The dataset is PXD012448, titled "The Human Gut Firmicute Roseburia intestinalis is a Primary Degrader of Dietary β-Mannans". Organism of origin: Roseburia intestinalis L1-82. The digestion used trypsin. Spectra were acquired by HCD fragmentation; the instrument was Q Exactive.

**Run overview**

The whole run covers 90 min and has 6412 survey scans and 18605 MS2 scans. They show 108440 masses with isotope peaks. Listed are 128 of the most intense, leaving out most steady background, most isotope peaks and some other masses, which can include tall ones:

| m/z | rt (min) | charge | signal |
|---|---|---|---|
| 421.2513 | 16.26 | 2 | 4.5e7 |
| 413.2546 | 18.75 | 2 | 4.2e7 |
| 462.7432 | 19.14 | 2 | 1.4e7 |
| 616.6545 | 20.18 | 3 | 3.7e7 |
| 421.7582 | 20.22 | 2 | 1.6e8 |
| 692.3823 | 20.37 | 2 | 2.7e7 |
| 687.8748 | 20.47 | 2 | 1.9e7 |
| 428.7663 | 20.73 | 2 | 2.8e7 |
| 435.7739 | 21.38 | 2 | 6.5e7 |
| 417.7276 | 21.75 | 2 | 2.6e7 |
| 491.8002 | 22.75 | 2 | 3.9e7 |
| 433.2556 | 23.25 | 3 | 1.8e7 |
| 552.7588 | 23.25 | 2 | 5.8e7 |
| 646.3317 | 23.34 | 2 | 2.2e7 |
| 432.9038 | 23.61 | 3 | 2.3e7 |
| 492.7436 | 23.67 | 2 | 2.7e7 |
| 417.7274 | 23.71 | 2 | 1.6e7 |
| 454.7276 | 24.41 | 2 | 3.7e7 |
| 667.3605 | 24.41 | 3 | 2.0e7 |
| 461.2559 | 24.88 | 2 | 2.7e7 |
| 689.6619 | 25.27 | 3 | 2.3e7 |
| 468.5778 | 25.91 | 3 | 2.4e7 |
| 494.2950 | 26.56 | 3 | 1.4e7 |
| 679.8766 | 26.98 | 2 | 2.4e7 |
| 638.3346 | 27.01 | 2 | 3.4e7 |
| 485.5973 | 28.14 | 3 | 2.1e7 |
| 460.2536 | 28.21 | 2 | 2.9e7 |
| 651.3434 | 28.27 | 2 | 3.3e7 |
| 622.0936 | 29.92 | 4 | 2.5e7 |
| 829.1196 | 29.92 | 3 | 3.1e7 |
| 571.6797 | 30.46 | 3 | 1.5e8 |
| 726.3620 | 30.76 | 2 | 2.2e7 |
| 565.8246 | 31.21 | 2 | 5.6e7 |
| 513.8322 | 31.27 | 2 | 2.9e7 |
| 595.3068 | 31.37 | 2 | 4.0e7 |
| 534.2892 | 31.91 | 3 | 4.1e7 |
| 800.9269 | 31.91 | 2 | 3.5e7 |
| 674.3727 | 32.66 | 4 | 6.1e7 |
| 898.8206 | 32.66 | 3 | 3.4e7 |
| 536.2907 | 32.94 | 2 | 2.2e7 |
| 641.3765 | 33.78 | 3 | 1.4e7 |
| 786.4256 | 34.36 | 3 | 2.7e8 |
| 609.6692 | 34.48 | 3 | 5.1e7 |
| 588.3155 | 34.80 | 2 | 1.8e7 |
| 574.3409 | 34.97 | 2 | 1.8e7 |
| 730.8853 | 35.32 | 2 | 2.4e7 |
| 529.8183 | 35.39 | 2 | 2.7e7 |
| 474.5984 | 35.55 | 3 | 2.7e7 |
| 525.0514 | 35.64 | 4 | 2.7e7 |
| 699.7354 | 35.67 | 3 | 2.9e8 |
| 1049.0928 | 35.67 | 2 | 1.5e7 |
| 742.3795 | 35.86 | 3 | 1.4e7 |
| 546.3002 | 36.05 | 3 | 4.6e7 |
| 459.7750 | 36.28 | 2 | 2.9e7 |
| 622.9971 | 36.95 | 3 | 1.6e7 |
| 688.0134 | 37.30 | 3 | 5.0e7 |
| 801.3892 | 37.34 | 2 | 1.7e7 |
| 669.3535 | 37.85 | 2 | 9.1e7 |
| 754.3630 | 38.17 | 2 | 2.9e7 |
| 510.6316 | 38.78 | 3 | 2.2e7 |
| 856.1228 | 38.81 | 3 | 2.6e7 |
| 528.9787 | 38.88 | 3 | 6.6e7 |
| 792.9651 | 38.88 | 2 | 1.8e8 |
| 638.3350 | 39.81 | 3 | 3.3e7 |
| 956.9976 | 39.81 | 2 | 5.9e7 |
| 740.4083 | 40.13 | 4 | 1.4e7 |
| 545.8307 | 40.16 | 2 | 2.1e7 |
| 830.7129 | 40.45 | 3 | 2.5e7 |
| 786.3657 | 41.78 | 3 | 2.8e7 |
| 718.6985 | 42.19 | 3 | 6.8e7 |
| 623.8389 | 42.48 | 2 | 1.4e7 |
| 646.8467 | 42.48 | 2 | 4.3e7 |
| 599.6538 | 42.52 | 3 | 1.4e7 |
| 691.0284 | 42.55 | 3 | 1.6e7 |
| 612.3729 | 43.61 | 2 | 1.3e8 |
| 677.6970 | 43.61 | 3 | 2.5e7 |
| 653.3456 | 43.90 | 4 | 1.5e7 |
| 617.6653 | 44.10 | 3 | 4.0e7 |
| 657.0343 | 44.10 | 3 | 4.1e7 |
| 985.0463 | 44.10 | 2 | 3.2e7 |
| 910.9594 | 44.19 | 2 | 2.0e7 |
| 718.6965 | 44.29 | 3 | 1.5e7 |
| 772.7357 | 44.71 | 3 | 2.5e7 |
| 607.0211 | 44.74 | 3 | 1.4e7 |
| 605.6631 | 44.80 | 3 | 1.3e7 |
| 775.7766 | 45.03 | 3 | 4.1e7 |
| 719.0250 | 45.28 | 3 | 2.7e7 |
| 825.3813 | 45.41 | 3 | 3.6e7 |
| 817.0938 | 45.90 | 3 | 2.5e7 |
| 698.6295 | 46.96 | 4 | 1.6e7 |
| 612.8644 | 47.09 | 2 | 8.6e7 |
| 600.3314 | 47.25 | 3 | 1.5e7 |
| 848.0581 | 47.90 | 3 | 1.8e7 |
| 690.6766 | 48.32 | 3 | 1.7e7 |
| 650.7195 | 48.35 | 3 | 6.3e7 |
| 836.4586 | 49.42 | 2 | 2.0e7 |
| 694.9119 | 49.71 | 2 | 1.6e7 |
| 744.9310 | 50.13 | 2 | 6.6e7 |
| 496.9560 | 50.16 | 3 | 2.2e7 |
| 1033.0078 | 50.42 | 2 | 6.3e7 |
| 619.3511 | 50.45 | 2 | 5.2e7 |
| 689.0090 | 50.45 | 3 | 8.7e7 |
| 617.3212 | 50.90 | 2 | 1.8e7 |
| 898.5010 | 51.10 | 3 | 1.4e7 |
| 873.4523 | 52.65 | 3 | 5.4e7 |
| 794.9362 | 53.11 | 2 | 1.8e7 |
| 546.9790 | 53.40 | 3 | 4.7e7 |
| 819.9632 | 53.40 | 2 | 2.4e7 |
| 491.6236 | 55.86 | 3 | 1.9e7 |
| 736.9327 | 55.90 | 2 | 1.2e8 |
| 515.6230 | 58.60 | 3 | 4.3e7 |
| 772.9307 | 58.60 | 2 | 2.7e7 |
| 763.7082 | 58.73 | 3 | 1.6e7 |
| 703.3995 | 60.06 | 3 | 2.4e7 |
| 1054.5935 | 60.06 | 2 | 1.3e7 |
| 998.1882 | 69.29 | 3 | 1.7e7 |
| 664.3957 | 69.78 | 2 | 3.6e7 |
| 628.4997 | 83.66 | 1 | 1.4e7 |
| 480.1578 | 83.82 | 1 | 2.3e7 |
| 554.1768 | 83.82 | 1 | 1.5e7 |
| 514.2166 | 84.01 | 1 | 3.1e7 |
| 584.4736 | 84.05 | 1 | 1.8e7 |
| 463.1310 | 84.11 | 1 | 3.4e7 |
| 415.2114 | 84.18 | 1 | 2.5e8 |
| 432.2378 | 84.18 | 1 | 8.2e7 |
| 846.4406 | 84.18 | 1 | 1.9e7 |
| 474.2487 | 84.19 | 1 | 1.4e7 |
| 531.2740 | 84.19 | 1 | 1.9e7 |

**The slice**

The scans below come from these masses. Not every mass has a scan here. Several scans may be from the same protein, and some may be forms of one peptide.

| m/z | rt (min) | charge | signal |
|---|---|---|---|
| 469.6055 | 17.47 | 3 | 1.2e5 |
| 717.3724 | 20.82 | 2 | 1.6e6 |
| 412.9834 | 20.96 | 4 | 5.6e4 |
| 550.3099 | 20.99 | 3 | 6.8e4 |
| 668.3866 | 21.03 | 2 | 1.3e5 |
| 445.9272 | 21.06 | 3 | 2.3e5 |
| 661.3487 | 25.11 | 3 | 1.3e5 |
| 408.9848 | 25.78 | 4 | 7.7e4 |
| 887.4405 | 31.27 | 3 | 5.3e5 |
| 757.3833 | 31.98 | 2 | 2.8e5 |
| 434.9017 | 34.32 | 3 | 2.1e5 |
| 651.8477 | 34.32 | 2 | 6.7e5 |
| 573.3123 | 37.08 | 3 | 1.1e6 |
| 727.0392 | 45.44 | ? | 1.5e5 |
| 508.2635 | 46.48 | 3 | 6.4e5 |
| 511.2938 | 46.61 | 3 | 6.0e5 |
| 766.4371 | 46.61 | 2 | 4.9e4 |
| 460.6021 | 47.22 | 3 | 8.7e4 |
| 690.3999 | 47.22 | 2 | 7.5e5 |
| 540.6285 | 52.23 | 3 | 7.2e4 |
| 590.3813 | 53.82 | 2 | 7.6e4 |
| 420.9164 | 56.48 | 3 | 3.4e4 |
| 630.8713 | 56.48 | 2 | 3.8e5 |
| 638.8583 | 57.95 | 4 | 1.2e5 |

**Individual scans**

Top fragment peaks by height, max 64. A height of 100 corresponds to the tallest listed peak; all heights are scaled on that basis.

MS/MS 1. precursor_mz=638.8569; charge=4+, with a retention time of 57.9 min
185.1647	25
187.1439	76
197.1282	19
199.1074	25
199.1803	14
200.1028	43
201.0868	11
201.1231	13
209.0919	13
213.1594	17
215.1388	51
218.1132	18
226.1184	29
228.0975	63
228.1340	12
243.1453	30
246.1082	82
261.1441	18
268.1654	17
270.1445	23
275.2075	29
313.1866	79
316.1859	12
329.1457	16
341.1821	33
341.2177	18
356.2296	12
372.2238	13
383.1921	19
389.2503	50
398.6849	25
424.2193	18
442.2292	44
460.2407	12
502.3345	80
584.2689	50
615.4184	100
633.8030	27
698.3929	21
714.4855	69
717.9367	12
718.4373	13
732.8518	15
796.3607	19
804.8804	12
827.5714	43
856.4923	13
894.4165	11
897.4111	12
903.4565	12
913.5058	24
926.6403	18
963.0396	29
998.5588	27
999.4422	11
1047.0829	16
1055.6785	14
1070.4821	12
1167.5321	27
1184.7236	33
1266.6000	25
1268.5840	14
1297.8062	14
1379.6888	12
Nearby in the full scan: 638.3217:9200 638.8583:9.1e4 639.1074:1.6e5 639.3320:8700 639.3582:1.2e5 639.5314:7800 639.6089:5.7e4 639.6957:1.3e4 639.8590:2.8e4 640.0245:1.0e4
Peptide: SGTITPAVDFEHIEEVLVILNKK
Confidence: 99%
Fragment matches:
mz,ion
185.1647,internal-VL-CO
187.1439,internal-TI-CO
197.1282,internal-TI-H2O
199.1074,internal-TP
213.1594,internal-VL
215.1388,internal-TI
218.1132,a3
228.0975,b3-H2O
228.1340,internal-LN
243.1453,internal-NK
246.1082,b3
268.1654,internal-PAV
270.1445,internal-TPA
275.2075,y2
316.1859,internal-TIT
341.1821,b4-H2O
341.2177,internal-ILN
356.2296,internal-LNK
372.2238,y3-NH3
383.1921,internal-PAVD
389.2503,y3
442.2292,b5-H2O
460.2407,b5
502.3345,y4
615.4184,y5
698.3929,y18(3+)
714.4855,y6
717.9367,y12(2+)
718.4373,y12(2+) 13C
804.8804,b15-H2O(2+)
827.5714,y7
913.5058,y15(2+)
926.6403,y8
963.0396,y16(2+)
998.5588,y17(2+)
1047.0829,y18(2+)
1055.6785,y9
1184.7236,y10
1297.8062,y11

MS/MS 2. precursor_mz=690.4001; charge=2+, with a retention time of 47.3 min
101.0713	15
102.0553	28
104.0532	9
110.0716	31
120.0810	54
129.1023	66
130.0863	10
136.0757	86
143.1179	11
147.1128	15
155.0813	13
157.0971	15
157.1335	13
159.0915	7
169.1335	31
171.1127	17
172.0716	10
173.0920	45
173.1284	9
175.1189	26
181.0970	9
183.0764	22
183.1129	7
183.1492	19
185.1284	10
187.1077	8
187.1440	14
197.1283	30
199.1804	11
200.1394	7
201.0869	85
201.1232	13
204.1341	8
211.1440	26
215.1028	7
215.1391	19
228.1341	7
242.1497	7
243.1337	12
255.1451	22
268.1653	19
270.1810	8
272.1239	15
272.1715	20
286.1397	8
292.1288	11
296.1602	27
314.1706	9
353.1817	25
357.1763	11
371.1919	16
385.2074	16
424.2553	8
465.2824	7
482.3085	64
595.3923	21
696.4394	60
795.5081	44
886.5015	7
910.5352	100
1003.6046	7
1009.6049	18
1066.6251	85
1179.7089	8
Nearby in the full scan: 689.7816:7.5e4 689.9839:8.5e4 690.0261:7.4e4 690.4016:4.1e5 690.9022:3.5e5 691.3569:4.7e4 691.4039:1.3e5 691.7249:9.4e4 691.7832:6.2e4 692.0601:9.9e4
Peptide: EAIGVDVTLPLPR
Confidence: 99%
Fragment matches:
mz,ion
102.0553,a1
129.1023,internal-GV-CO
143.1179,internal-IG-CO
157.0971,internal-GV
157.1335,internal-AI-CO
171.1127,internal-IG
173.0920,a2
173.1284,internal-VT-CO
175.1189,y1
183.0764,b2-H2O
183.1129,internal-VT-H2O
183.1492,internal-LP-CO
185.1284,internal-AI
187.1077,internal-VD-CO
187.1440,internal-TL-CO
197.1283,internal-TL-H2O
201.0869,b2
201.1232,internal-VT
211.1440,internal-LP
215.1028,internal-VD
215.1391,internal-TL
242.1497,internal-AIG
255.1451,y2-NH3
270.1810,internal-IGV
272.1239,internal-GVD
272.1715,y2
296.1602,b3-H2O
314.1706,b3
353.1817,b4-H2O
371.1919,b4
385.2074,internal-IGVD
465.2824,y4-NH3
482.3085,y4
595.3923,y5
696.4394,y6
795.5081,y7
910.5352,y8
1009.6049,y9
1066.6251,y10
1179.7089,y11

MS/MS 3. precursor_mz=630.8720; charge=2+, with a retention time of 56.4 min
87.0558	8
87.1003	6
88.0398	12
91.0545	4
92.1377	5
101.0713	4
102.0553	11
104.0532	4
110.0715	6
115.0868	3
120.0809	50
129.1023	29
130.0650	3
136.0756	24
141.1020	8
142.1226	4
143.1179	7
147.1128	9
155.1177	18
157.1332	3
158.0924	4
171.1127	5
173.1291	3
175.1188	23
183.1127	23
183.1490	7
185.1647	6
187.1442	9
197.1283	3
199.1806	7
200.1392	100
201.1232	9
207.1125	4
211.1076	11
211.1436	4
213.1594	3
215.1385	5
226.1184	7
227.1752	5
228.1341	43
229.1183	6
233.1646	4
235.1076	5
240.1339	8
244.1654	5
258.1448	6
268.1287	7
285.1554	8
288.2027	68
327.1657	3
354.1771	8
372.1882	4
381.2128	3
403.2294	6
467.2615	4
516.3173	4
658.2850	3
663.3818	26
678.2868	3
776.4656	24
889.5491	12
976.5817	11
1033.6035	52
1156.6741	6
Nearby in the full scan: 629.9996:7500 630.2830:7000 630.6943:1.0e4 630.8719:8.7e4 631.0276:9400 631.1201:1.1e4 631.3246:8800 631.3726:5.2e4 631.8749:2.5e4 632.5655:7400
Peptide: NLGSLIFIDLR
Confidence: 99%
Fragment matches:
mz,ion
87.0558,a1
88.0398,imm D
120.0809,imm F
143.1179,internal-LG-CO
158.0924,y1-NH3
171.1127,internal-LG
173.1291,internal-SL-CO
175.1188,y1
183.1127,internal-SL-H2O
199.1806,internal-LI-CO
200.1392,a2
201.1232,internal-SL
211.1076,b2-NH3
227.1752,internal-LI
228.1341,b2
229.1183,internal-ID
240.1339,internal-LGS-H2O
258.1448,internal-LGS
268.1287,b3-NH3
285.1554,b3
288.2027,y2
354.1771,b4-H2O
372.1882,b4
403.2294,y3
467.2615,b5-H2O
516.3173,y4
663.3818,y5
776.4656,y6
889.5491,y7
976.5817,y8
1033.6035,y9

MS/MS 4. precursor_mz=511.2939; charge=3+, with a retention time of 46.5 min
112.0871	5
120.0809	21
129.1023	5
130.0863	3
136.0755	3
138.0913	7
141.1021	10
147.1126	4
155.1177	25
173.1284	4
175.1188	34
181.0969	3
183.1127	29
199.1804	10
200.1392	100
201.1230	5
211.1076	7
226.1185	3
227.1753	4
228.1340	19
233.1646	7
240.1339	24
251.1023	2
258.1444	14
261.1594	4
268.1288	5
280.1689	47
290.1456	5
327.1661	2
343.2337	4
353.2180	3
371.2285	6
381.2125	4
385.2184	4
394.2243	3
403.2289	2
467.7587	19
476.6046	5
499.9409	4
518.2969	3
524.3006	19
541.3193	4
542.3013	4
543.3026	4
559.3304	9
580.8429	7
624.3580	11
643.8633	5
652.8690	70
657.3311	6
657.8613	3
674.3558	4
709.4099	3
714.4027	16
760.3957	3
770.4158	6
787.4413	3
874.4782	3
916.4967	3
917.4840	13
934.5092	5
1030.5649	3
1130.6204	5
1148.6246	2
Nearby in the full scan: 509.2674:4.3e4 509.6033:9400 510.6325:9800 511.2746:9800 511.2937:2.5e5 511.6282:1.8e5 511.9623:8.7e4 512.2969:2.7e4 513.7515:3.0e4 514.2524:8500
Relative to scan 3, the neutral mass is about 271.13 Da heavier. Shared peaks include scan 3's b2 and y1. Moved by the same mass: scan 3's y2 to 559.3304 (y4 here), y3 to 674.3558 (y5 here), y4 to 787.4413 (y6 here), y5 to 934.5092 (y7 here).
Peptide: NLGSLIFIDLRDR
Confidence: 99%
Fragment matches:
mz,ion
112.0871,imm R-NH3
120.0809,imm F
173.1284,internal-SL-CO
175.1188,y1
183.1127,internal-SL-H2O
199.1804,internal-LI-CO
200.1392,a2
201.1230,internal-SL
211.1076,b2-NH3
227.1753,internal-LI
228.1340,b2
233.1646,internal-IF-CO
240.1339,internal-LGS-H2O
258.1444,internal-LGS
261.1594,internal-IF
268.1288,b3-NH3
280.1689,y4(2+)
290.1456,y2
371.2285,internal-LGSL
385.2184,y6-H2O(2+)
394.2243,y6(2+)
467.7587,y7(2+)
524.3006,y8(2+)
541.3193,y4-H2O
542.3013,y4-NH3
559.3304,y4
580.8429,y9(2+)
624.3580,y10(2+)
643.8633,y11-H2O(2+)
652.8690,y11(2+)
657.3311,y5-NH3
674.3558,y5
709.4099,y12(2+)
770.4158,y6-NH3
787.4413,y6
916.4967,y7-H2O
917.4840,y7-NH3
934.5092,y7
1030.5649,y8-NH3

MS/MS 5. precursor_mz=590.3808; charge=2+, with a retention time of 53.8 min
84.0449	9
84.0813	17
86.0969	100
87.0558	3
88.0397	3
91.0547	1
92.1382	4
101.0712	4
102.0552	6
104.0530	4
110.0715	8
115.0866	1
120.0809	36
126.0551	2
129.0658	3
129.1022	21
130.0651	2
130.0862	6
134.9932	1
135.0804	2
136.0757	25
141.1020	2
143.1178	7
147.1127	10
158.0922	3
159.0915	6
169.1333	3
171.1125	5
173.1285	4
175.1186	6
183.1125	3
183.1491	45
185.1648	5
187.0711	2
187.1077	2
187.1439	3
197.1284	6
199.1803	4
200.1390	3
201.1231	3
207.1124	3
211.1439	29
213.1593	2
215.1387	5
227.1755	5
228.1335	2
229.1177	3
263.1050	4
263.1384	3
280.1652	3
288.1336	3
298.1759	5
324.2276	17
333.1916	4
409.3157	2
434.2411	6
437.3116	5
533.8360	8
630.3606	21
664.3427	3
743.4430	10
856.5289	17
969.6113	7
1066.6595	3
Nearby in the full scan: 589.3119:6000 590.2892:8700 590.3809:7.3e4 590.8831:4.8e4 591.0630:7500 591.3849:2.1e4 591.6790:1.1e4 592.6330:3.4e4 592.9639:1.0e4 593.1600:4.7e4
Peptide: IPILLPVTWK
Confidence: 99%
Fragment matches:
mz,ion
84.0813,imm K-NH3
86.0969,imm L/I
129.1022,y1-H2O
130.0862,y1-NH3
147.1127,y1
159.0915,imm W
169.1333,internal-PV-CO
173.1285,internal-VT-CO
183.1125,internal-VT-H2O
183.1491,a2
197.1284,internal-PV
199.1803,internal-IL-CO
201.1231,internal-VT
211.1439,b2
227.1755,internal-IL
280.1652,internal-PVT-H2O
288.1336,internal-TW
298.1759,internal-PVT
324.2276,b3
333.1916,y2
409.3157,a4
434.2411,y3
437.3116,b4
533.8360,y9(2+)
630.3606,y5
743.4430,y6
856.5289,y7
969.6113,y8
1066.6595,y9

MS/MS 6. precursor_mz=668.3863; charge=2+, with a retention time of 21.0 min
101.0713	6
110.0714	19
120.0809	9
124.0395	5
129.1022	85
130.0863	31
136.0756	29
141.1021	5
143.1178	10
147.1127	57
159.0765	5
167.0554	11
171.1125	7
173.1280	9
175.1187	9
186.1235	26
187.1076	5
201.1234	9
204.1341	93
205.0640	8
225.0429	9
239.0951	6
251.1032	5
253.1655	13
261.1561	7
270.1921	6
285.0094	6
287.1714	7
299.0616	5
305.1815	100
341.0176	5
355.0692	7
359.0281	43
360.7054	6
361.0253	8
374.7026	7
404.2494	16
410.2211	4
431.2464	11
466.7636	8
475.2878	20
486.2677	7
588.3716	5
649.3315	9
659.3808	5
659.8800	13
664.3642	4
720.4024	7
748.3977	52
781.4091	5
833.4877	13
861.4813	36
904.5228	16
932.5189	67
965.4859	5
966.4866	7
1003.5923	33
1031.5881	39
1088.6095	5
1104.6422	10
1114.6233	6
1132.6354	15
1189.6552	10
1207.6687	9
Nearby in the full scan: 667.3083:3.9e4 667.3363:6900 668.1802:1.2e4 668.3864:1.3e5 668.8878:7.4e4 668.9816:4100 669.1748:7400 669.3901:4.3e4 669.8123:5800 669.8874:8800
Peptide: LRSEYVIAVTGK
Confidence: 99%
Fragment matches:
mz,ion
129.1022,y1-H2O
130.0863,y1-NH3
136.0756,imm Y
143.1178,internal-AV-CO
147.1127,y1
159.0765,internal-TG
171.1125,internal-AV
173.1280,internal-VT-CO
186.1235,y2-H2O
187.1076,y2-NH3
201.1234,internal-VT
204.1341,y2
253.1655,b2-NH3
270.1921,b2
287.1714,y3-H2O
305.1815,y3
374.7026,b6(2+)
404.2494,y4
431.2464,b7(2+)
466.7636,b8(2+)
475.2878,y5
486.2677,b4
588.3716,y6
649.3315,b5
659.3808,precursor-H2O(2+)
720.4024,a6
748.3977,b6
833.4877,a7
861.4813,b7
904.5228,a8
932.5189,b8
1003.5923,a9
1031.5881,b9
1104.6422,a10
1114.6233,b10-H2O
1132.6354,b10
1189.6552,b11

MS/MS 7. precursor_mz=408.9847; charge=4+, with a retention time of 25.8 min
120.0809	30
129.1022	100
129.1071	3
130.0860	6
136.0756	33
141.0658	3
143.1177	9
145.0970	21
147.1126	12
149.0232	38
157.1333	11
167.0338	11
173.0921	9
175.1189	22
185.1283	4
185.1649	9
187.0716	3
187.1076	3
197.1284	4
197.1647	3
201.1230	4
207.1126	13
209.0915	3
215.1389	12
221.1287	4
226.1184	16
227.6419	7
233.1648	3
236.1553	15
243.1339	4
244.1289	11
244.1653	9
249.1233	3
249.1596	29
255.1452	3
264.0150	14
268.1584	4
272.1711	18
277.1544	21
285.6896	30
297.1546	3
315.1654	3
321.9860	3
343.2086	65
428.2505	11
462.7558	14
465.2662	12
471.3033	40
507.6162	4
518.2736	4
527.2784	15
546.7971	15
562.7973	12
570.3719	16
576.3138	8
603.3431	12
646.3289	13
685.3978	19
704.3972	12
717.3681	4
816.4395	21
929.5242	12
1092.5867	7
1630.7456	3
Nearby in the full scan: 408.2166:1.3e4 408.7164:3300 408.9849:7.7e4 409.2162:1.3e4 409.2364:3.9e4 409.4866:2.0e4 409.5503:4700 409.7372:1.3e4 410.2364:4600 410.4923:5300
Peptide: LADKIYLMDVKAPR
Confidence: 99%
Fragment matches:
mz,ion
136.0756,imm Y
157.1333,a2
175.1189,y1
185.1283,b2
187.0716,internal-AD
227.6419,y4-NH3(2+)
236.1553,y4(2+)
244.1289,internal-DK
249.1596,internal-IY-CO
255.1452,y2-NH3
272.1711,y2
277.1544,internal-IY
285.6896,y5(2+)
315.1654,internal-ADK
343.2086,y3
428.2505,b4
465.2662,y8(2+)
471.3033,y4
546.7971,y9(2+)
570.3719,y5
603.3431,y10(2+)
685.3978,y6
704.3972,b6
816.4395,y7
929.5242,y8
1092.5867,y9

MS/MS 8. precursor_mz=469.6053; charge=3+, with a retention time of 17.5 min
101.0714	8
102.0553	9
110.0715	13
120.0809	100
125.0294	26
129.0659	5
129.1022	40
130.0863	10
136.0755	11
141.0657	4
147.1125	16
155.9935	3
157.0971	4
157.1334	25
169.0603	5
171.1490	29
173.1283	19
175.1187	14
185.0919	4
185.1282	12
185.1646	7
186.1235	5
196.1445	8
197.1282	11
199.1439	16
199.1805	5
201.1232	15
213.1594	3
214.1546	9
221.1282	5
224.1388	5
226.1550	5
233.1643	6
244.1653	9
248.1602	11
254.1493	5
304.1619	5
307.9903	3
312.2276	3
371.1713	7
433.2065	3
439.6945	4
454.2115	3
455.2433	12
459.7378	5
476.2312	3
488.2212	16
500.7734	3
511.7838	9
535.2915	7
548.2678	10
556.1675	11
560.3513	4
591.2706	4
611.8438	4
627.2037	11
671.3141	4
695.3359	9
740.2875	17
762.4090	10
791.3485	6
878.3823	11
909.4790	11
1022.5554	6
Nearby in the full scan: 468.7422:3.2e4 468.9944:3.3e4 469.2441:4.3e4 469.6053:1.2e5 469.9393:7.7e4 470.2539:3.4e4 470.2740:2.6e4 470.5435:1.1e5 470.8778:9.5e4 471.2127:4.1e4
Peptide: LATVIFSDEKKR
Confidence: 99%
Fragment matches:
mz,ion
102.0553,imm E
120.0809,imm F
157.1334,a2
175.1187,y1
185.1282,b2
455.2433,y7(2+)
511.7838,y8(2+)
560.3513,y4
611.8438,y10(2+)
762.4090,y6
909.4790,y7
1022.5554,y8
Likely also present: EGTFPSAEHC(+57.02)FK, 3+, precursor 470.54. Ions: y1 147.1125, y3 454.2115, y4 591.2706, y6 791.3485, y7 878.3823

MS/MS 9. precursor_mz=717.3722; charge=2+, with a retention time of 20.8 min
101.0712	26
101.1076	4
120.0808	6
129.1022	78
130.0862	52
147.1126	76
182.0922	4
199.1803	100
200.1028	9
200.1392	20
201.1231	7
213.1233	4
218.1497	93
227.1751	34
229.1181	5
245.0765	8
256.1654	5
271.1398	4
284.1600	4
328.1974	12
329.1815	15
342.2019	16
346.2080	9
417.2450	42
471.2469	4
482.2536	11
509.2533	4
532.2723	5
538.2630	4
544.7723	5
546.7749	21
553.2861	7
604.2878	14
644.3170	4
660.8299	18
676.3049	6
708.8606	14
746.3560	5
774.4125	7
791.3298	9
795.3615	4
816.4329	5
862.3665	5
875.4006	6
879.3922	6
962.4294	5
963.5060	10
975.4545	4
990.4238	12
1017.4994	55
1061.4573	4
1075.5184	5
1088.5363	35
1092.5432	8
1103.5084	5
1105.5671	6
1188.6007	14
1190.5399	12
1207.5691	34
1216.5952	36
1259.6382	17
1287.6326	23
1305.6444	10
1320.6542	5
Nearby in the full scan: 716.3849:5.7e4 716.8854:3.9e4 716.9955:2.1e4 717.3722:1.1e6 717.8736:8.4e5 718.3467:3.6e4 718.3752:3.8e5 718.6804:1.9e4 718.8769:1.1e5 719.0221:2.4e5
Peptide: no peptide assigned

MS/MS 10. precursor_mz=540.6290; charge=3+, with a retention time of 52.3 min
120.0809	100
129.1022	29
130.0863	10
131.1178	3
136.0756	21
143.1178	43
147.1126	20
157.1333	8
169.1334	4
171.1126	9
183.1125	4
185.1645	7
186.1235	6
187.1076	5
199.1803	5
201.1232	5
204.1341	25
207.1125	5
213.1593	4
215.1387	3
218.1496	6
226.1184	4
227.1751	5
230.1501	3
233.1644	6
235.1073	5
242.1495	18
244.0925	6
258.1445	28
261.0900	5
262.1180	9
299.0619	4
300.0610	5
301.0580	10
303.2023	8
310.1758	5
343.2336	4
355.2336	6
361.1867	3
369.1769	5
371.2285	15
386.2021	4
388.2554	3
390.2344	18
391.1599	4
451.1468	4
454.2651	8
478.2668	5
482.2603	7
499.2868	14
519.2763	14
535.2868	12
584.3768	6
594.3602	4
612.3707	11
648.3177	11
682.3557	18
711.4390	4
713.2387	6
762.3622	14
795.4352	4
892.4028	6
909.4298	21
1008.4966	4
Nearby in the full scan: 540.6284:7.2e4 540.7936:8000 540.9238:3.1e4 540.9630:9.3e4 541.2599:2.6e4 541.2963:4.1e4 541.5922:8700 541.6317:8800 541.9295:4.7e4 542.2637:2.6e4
Peptide: SGILQLVFNEESVGK
Confidence: 50%
Other contenders: SGILQIVFNEESVGK, probability 50%
Fragment matches (best match):
mz,ion
120.0809,imm F
129.1022,y1-H2O
130.0863,y1-NH3
143.1178,internal-GI-CO
147.1126,y1
171.1126,internal-GI
185.1645,internal-LV-CO
186.1235,y2-H2O
187.1076,y2-NH3
199.1803,internal-IL-CO
204.1341,y2
213.1593,internal-LV
227.1751,internal-IL
230.1501,a3
242.1495,internal-LQ
244.0925,internal-NE
258.1445,b3
262.1180,internal-FN
303.2023,y3
343.2336,a4
355.2336,internal-ILQ
361.1867,internal-VFN
371.2285,b4
390.2344,y4
391.1599,internal-FNE
482.2603,b5-NH3
499.2868,b5
519.2763,y5
584.3768,a6
594.3602,b6-H2O
612.3707,b6
648.3177,y6
711.4390,b7
762.3622,y7
892.4028,y8-NH3
909.4298,y8
1008.4966,y9

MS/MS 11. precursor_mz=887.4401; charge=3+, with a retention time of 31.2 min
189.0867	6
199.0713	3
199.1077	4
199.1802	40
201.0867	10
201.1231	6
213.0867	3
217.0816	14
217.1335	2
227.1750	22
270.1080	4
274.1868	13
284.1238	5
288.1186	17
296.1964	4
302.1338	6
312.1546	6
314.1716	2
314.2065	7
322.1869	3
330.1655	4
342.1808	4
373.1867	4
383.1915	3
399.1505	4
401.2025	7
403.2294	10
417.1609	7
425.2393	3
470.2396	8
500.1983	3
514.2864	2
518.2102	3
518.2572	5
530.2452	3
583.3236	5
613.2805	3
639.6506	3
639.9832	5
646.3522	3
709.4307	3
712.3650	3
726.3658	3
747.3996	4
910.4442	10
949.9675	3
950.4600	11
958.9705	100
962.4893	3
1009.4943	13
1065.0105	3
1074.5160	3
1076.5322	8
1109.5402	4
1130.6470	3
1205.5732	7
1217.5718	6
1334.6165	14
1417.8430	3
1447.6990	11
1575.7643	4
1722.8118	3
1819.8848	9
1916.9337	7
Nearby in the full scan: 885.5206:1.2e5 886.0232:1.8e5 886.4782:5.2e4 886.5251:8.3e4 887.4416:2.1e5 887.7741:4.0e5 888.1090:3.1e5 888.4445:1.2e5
Peptide: ILSEAETPPFQIEENSQTKDEVR
Confidence: 99%
Fragment matches:
mz,ion
189.0867,internal-SE-CO
199.0713,internal-SE-H2O
199.1077,internal-TP
199.1802,a2
201.0867,internal-EA
201.1231,internal-LS
217.0816,internal-SE
227.1750,b2
270.1080,internal-SEA-H2O
274.1868,y2
284.1238,internal-AET-H2O
288.1186,internal-SEA
296.1964,b3-H2O
302.1338,internal-AET
312.1546,internal-LSE-H2O
314.2065,b3
330.1655,internal-LSE
342.1808,internal-PPF
373.1867,internal-PFQ
401.2025,internal-LSEA
403.2294,y3
417.1609,internal-SEAE
425.2393,b4-H2O
470.2396,internal-PPFQ
514.2864,b5
518.2572,y4
583.3236,internal-PPFQI
646.3522,y5
712.3650,internal-PPFQIE
726.3658,b7-H2O
747.3996,y6
910.4442,y15(2+)
949.9675,y16-H2O(2+)
950.4600,y16-NH3(2+)
958.9705,y16(2+)
962.4893,y8
1009.4943,y17(2+)
1065.0105,y18-H2O(2+)
1076.5322,y9
1109.5402,y19(2+)
1205.5732,y10
1217.5718,y21(2+)
1334.6165,y11
1447.6990,y12
1575.7643,y13
1819.8848,y15
1916.9337,y16

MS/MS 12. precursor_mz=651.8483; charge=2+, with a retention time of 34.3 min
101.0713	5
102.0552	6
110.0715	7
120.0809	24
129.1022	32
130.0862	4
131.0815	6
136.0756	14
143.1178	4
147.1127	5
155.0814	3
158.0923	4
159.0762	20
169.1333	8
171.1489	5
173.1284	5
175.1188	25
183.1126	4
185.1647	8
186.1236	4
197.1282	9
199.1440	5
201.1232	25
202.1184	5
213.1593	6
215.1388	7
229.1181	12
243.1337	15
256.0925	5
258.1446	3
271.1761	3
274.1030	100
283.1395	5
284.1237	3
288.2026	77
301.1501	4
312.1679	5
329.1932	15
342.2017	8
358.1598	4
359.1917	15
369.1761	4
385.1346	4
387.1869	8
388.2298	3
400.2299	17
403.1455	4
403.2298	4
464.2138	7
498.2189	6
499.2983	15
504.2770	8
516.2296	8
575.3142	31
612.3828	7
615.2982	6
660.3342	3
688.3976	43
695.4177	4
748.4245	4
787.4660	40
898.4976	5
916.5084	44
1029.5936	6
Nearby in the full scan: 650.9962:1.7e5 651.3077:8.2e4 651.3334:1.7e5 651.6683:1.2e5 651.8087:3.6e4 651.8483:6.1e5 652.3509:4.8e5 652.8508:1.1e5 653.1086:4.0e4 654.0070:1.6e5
Peptide: TGDIEVIATDIR
Confidence: 99%
Fragment matches:
mz,ion
102.0552,imm E
131.0815,a2
158.0923,y1-NH3
159.0762,b2
175.1188,y1
185.1647,internal-VI-CO
201.1232,internal-DI-CO
213.1593,internal-VI
215.1388,internal-IE-CO
229.1181,internal-DI
243.1337,internal-IE
256.0925,b3-H2O
271.1761,y2-NH3
274.1030,b3
288.2026,y2
342.2017,internal-IEV
358.1598,internal-DIE
359.1917,a4
369.1761,b4-H2O
387.1869,b4
403.2298,y3
498.2189,b5-H2O
504.2770,y4
516.2296,b5
575.3142,y5
615.2982,b6
688.3976,y6
787.4660,y7
898.4976,y8-H2O
916.5084,y8
1029.5936,y9
Likely also present: DGKYPVLNSAM(+15.99)M(+15.99)LVAPGR, 3+, precursor 651.00. Ions: b3 301.1501, y3 329.1932, y4 400.2299, b4 464.2138, y5 499.2983, y6 612.3828, b6 660.3342

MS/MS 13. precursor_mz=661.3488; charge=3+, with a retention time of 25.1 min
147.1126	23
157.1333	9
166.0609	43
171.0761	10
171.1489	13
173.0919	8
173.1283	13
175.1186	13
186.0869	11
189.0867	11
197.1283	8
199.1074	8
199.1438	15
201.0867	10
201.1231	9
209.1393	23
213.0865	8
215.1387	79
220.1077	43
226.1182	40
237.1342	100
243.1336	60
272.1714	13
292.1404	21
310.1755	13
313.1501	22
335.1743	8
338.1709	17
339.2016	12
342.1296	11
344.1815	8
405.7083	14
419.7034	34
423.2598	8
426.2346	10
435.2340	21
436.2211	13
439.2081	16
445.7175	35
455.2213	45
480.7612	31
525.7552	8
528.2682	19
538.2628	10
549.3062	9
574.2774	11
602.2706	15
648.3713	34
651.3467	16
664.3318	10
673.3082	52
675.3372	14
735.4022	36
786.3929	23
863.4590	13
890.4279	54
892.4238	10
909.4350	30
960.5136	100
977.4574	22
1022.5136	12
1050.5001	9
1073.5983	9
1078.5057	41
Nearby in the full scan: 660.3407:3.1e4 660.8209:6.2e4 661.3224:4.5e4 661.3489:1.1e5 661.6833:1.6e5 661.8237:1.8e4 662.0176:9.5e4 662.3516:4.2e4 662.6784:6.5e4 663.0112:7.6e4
Peptide: VHPGHFYALPQSPQLYK
Confidence: 99%
Fragment matches:
mz,ion
147.1126,y1
209.1393,a2
237.1342,b2
292.1404,internal-HPG
310.1755,y2
313.1501,internal-PQS
338.1709,b6(2+)
339.2016,internal-LPQ
419.7034,b7(2+)
423.2598,y3
426.2346,internal-LPQS
439.2081,internal-PGHF
455.2213,b8(2+)
480.7612,y8(2+)
528.2682,b5
538.2628,internal-PQSPQ
602.2706,internal-PGHFY
648.3713,y5
651.3467,internal-PQSPQL
673.3082,internal-PGHFYA
675.3372,b6
735.4022,y6
863.4590,y7
909.4350,b8
960.5136,y8
1022.5136,b9
1073.5983,y9

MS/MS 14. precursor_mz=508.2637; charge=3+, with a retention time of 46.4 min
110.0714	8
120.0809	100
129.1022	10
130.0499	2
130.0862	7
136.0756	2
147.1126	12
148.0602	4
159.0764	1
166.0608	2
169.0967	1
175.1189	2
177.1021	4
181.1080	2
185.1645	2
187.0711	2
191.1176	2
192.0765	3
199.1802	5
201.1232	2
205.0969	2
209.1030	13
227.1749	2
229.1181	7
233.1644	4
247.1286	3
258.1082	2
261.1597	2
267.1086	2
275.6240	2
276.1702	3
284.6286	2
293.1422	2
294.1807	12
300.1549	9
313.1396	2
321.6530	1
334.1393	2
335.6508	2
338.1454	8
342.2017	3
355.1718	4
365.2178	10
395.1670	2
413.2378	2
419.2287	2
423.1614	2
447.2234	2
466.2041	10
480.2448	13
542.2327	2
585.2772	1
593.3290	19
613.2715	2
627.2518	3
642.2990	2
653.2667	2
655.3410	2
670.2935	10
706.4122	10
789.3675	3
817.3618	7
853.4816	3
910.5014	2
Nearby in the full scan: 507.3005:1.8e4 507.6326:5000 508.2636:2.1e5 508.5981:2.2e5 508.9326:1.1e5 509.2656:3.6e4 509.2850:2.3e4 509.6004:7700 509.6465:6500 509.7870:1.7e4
Peptide: AHEQFGFLLDAFK
Confidence: 99%
Fragment matches:
mz,ion
110.0714,imm H
120.0809,imm F
129.1022,y1-H2O
130.0862,y1-NH3
147.1126,y1
159.0764,internal-DA-CO
177.1021,internal-FG-CO
181.1080,a2
187.0711,internal-DA
199.1802,internal-LL-CO
201.1232,internal-LD-CO
205.0969,internal-FG
209.1030,b2
227.1749,internal-LL
229.1181,internal-LD
233.1644,internal-FL-CO
258.1082,internal-EQ
261.1597,internal-FL
267.1086,internal-HE
276.1702,y2-H2O
294.1807,y2
300.1549,internal-LDA
334.1393,internal-DAF
335.6508,b6(2+)
338.1454,b3
342.2017,internal-LLD
365.2178,y3
395.1670,internal-HEQ
413.2378,internal-LLDA
447.2234,internal-LDAF
466.2041,b4
480.2448,y4
542.2327,internal-HEQF
585.2772,a5
593.3290,y5
613.2715,b5
642.2990,a6
653.2667,b6-NH3
670.2935,b6
706.4122,y6
789.3675,a7
817.3618,b7
853.4816,y7
910.5014,y8

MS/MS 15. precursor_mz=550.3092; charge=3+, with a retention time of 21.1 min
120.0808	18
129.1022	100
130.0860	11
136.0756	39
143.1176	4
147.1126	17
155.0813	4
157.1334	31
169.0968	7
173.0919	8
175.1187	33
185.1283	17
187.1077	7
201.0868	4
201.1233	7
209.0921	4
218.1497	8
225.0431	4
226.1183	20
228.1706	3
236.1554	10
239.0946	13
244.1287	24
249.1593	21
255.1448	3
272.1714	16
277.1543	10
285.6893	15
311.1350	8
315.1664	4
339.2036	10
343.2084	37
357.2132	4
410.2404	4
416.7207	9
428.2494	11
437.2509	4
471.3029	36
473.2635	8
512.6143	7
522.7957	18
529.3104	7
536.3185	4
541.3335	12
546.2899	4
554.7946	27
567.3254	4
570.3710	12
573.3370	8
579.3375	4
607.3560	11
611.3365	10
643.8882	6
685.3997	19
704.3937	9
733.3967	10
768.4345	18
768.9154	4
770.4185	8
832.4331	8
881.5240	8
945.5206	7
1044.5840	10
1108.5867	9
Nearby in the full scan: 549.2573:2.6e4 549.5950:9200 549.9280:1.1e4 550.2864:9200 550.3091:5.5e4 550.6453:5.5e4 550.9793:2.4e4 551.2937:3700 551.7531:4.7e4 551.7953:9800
Against scan 7, this peptide measures about 16.00 Da heavier. Shared peaks include scan 7's y1, y2, y3, y4, y4(2+), y5, y5(2+) and y6. Shifted by that mass, divided by the ion's charge: scan 7's y7 to 832.4331, y8 to 945.5206, y8(2+) to 473.2635, y9 to 1108.5867, y9(2+) to 554.7946.
Peptide: LADKIYLM(+15.99)DVKAPR
Confidence: 99%
Fragment matches:
mz,ion
136.0756,imm Y
157.1334,a2
169.0968,internal-AP
175.1187,y1
185.1283,b2
228.1706,internal-VK
236.1554,y4(2+)
244.1287,internal-DK
249.1593,internal-IY-CO
255.1448,y2-NH3
272.1714,y2
277.1543,internal-IY
285.6893,y5(2+)
315.1664,internal-ADK
343.2084,y3
357.2132,internal-DKI
410.2404,b4-H2O
416.7207,y7(2+)
428.2494,b4
471.3029,y4
473.2635,y8(2+)
512.6143,y13(3+)
522.7957,y9-CH4SO(2+)
541.3335,b5
554.7946,y9(2+)
570.3710,y5
579.3375,y10-CH4SO(2+)
611.3365,y10(2+)
685.3997,y6
704.3937,b6
768.4345,y7-CH4SO
832.4331,y7
881.5240,y8-CH4SO
945.5206,y8
1044.5840,y9-CH4SO
1108.5867,y9

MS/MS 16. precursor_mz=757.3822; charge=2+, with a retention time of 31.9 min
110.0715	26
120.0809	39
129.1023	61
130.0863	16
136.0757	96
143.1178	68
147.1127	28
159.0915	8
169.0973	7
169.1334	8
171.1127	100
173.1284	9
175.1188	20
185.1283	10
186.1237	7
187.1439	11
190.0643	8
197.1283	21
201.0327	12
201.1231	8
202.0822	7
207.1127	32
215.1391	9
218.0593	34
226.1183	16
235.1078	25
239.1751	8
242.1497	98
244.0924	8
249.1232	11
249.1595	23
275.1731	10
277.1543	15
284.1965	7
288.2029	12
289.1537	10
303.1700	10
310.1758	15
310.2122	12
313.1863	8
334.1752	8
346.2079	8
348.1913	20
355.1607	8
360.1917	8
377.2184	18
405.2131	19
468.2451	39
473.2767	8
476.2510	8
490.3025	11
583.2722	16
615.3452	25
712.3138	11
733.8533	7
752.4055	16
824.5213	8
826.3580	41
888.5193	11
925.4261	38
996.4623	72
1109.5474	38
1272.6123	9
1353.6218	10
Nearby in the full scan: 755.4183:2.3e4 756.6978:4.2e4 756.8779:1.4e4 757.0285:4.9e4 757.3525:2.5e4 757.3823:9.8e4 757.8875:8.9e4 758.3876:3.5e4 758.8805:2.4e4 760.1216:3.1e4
Peptide: GLAYLAVNEDGTYK
Confidence: 99%
Fragment matches:
mz,ion
129.1023,y1-H2O
130.0863,y1-NH3
136.0757,imm Y
143.1178,a2
147.1127,y1
171.1127,b2
185.1283,internal-LA
207.1127,internal-AY-CO
235.1078,internal-AY
242.1497,b3
244.0924,internal-NE
249.1595,internal-YL-CO
277.1543,internal-YL
284.1965,internal-LAV
310.1758,y2
348.1913,internal-LAY
377.2184,a4
405.2131,b4
468.2451,y4
583.2722,y5
712.3138,y6
826.3580,y7
925.4261,y8
996.4623,y9
1109.5474,y10
1272.6123,y11

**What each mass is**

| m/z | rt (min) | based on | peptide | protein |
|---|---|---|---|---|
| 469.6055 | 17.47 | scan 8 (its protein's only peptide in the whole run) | LATVIFSDEKKR | coaE (rests on one peptide) |
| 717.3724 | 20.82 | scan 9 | not assigned | - |
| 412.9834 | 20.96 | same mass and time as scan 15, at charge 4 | LADKIYLM(+15.99)DVKAPR | Dihydroorotate dehydrogenase B (NAD(+)), electron transfer subunit (C7G818) |
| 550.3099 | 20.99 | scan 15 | LADKIYLM(+15.99)DVKAPR | Dihydroorotate dehydrogenase B (NAD(+)), electron transfer subunit (C7G818) |
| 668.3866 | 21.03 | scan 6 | LRSEYVIAVTGK | aspS |
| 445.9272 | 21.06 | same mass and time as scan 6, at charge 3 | LRSEYVIAVTGK | aspS |
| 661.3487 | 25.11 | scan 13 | VHPGHFYALPQSPQLYK | aspS |
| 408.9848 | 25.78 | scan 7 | LADKIYLMDVKAPR | Dihydroorotate dehydrogenase B (NAD(+)), electron transfer subunit (C7G818) |
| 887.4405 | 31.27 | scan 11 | ILSEAETPPFQIEENSQTKDEVR | aspS |
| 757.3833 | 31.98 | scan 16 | GLAYLAVNEDGTYK | aspS |
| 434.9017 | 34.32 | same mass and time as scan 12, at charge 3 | TGDIEVIATDIR | aspS |
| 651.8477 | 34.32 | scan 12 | TGDIEVIATDIR | aspS |
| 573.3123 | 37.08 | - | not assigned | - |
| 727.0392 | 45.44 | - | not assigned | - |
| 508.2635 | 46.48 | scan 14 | AHEQFGFLLDAFK | aspS |
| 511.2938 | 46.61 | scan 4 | NLGSLIFIDLRDR | aspS |
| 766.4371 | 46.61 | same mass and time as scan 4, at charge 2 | NLGSLIFIDLRDR | aspS |
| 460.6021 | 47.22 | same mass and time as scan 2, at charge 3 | EAIGVDVTLPLPR | aspS |
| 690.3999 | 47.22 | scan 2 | EAIGVDVTLPLPR | aspS |
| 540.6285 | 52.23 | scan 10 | SGILQLVFNEESVGK (I or L uncertain) | aspS |
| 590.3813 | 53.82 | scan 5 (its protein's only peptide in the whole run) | IPILLPVTWK | Glycosyl hydrolase, family 43 (C7GDW5) (rests on one peptide) |
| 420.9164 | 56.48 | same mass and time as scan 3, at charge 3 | NLGSLIFIDLR | aspS |
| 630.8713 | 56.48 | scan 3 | NLGSLIFIDLR | aspS |
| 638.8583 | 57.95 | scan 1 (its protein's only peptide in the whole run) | SGTITPAVDFEHIEEVLVILNKK | mreC (rests on one peptide) |

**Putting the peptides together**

- Scans 2, 3, 4, 6, 10, 11, 12, 13, 14 and 16: 10 peptides of Aspartate--tRNA ligase (aspS, C7G6Y7). These scans cover residues 37-64, 73-84, 98-132, 193-209, 269-281, 359-372 and 518-530 of its 597 residues.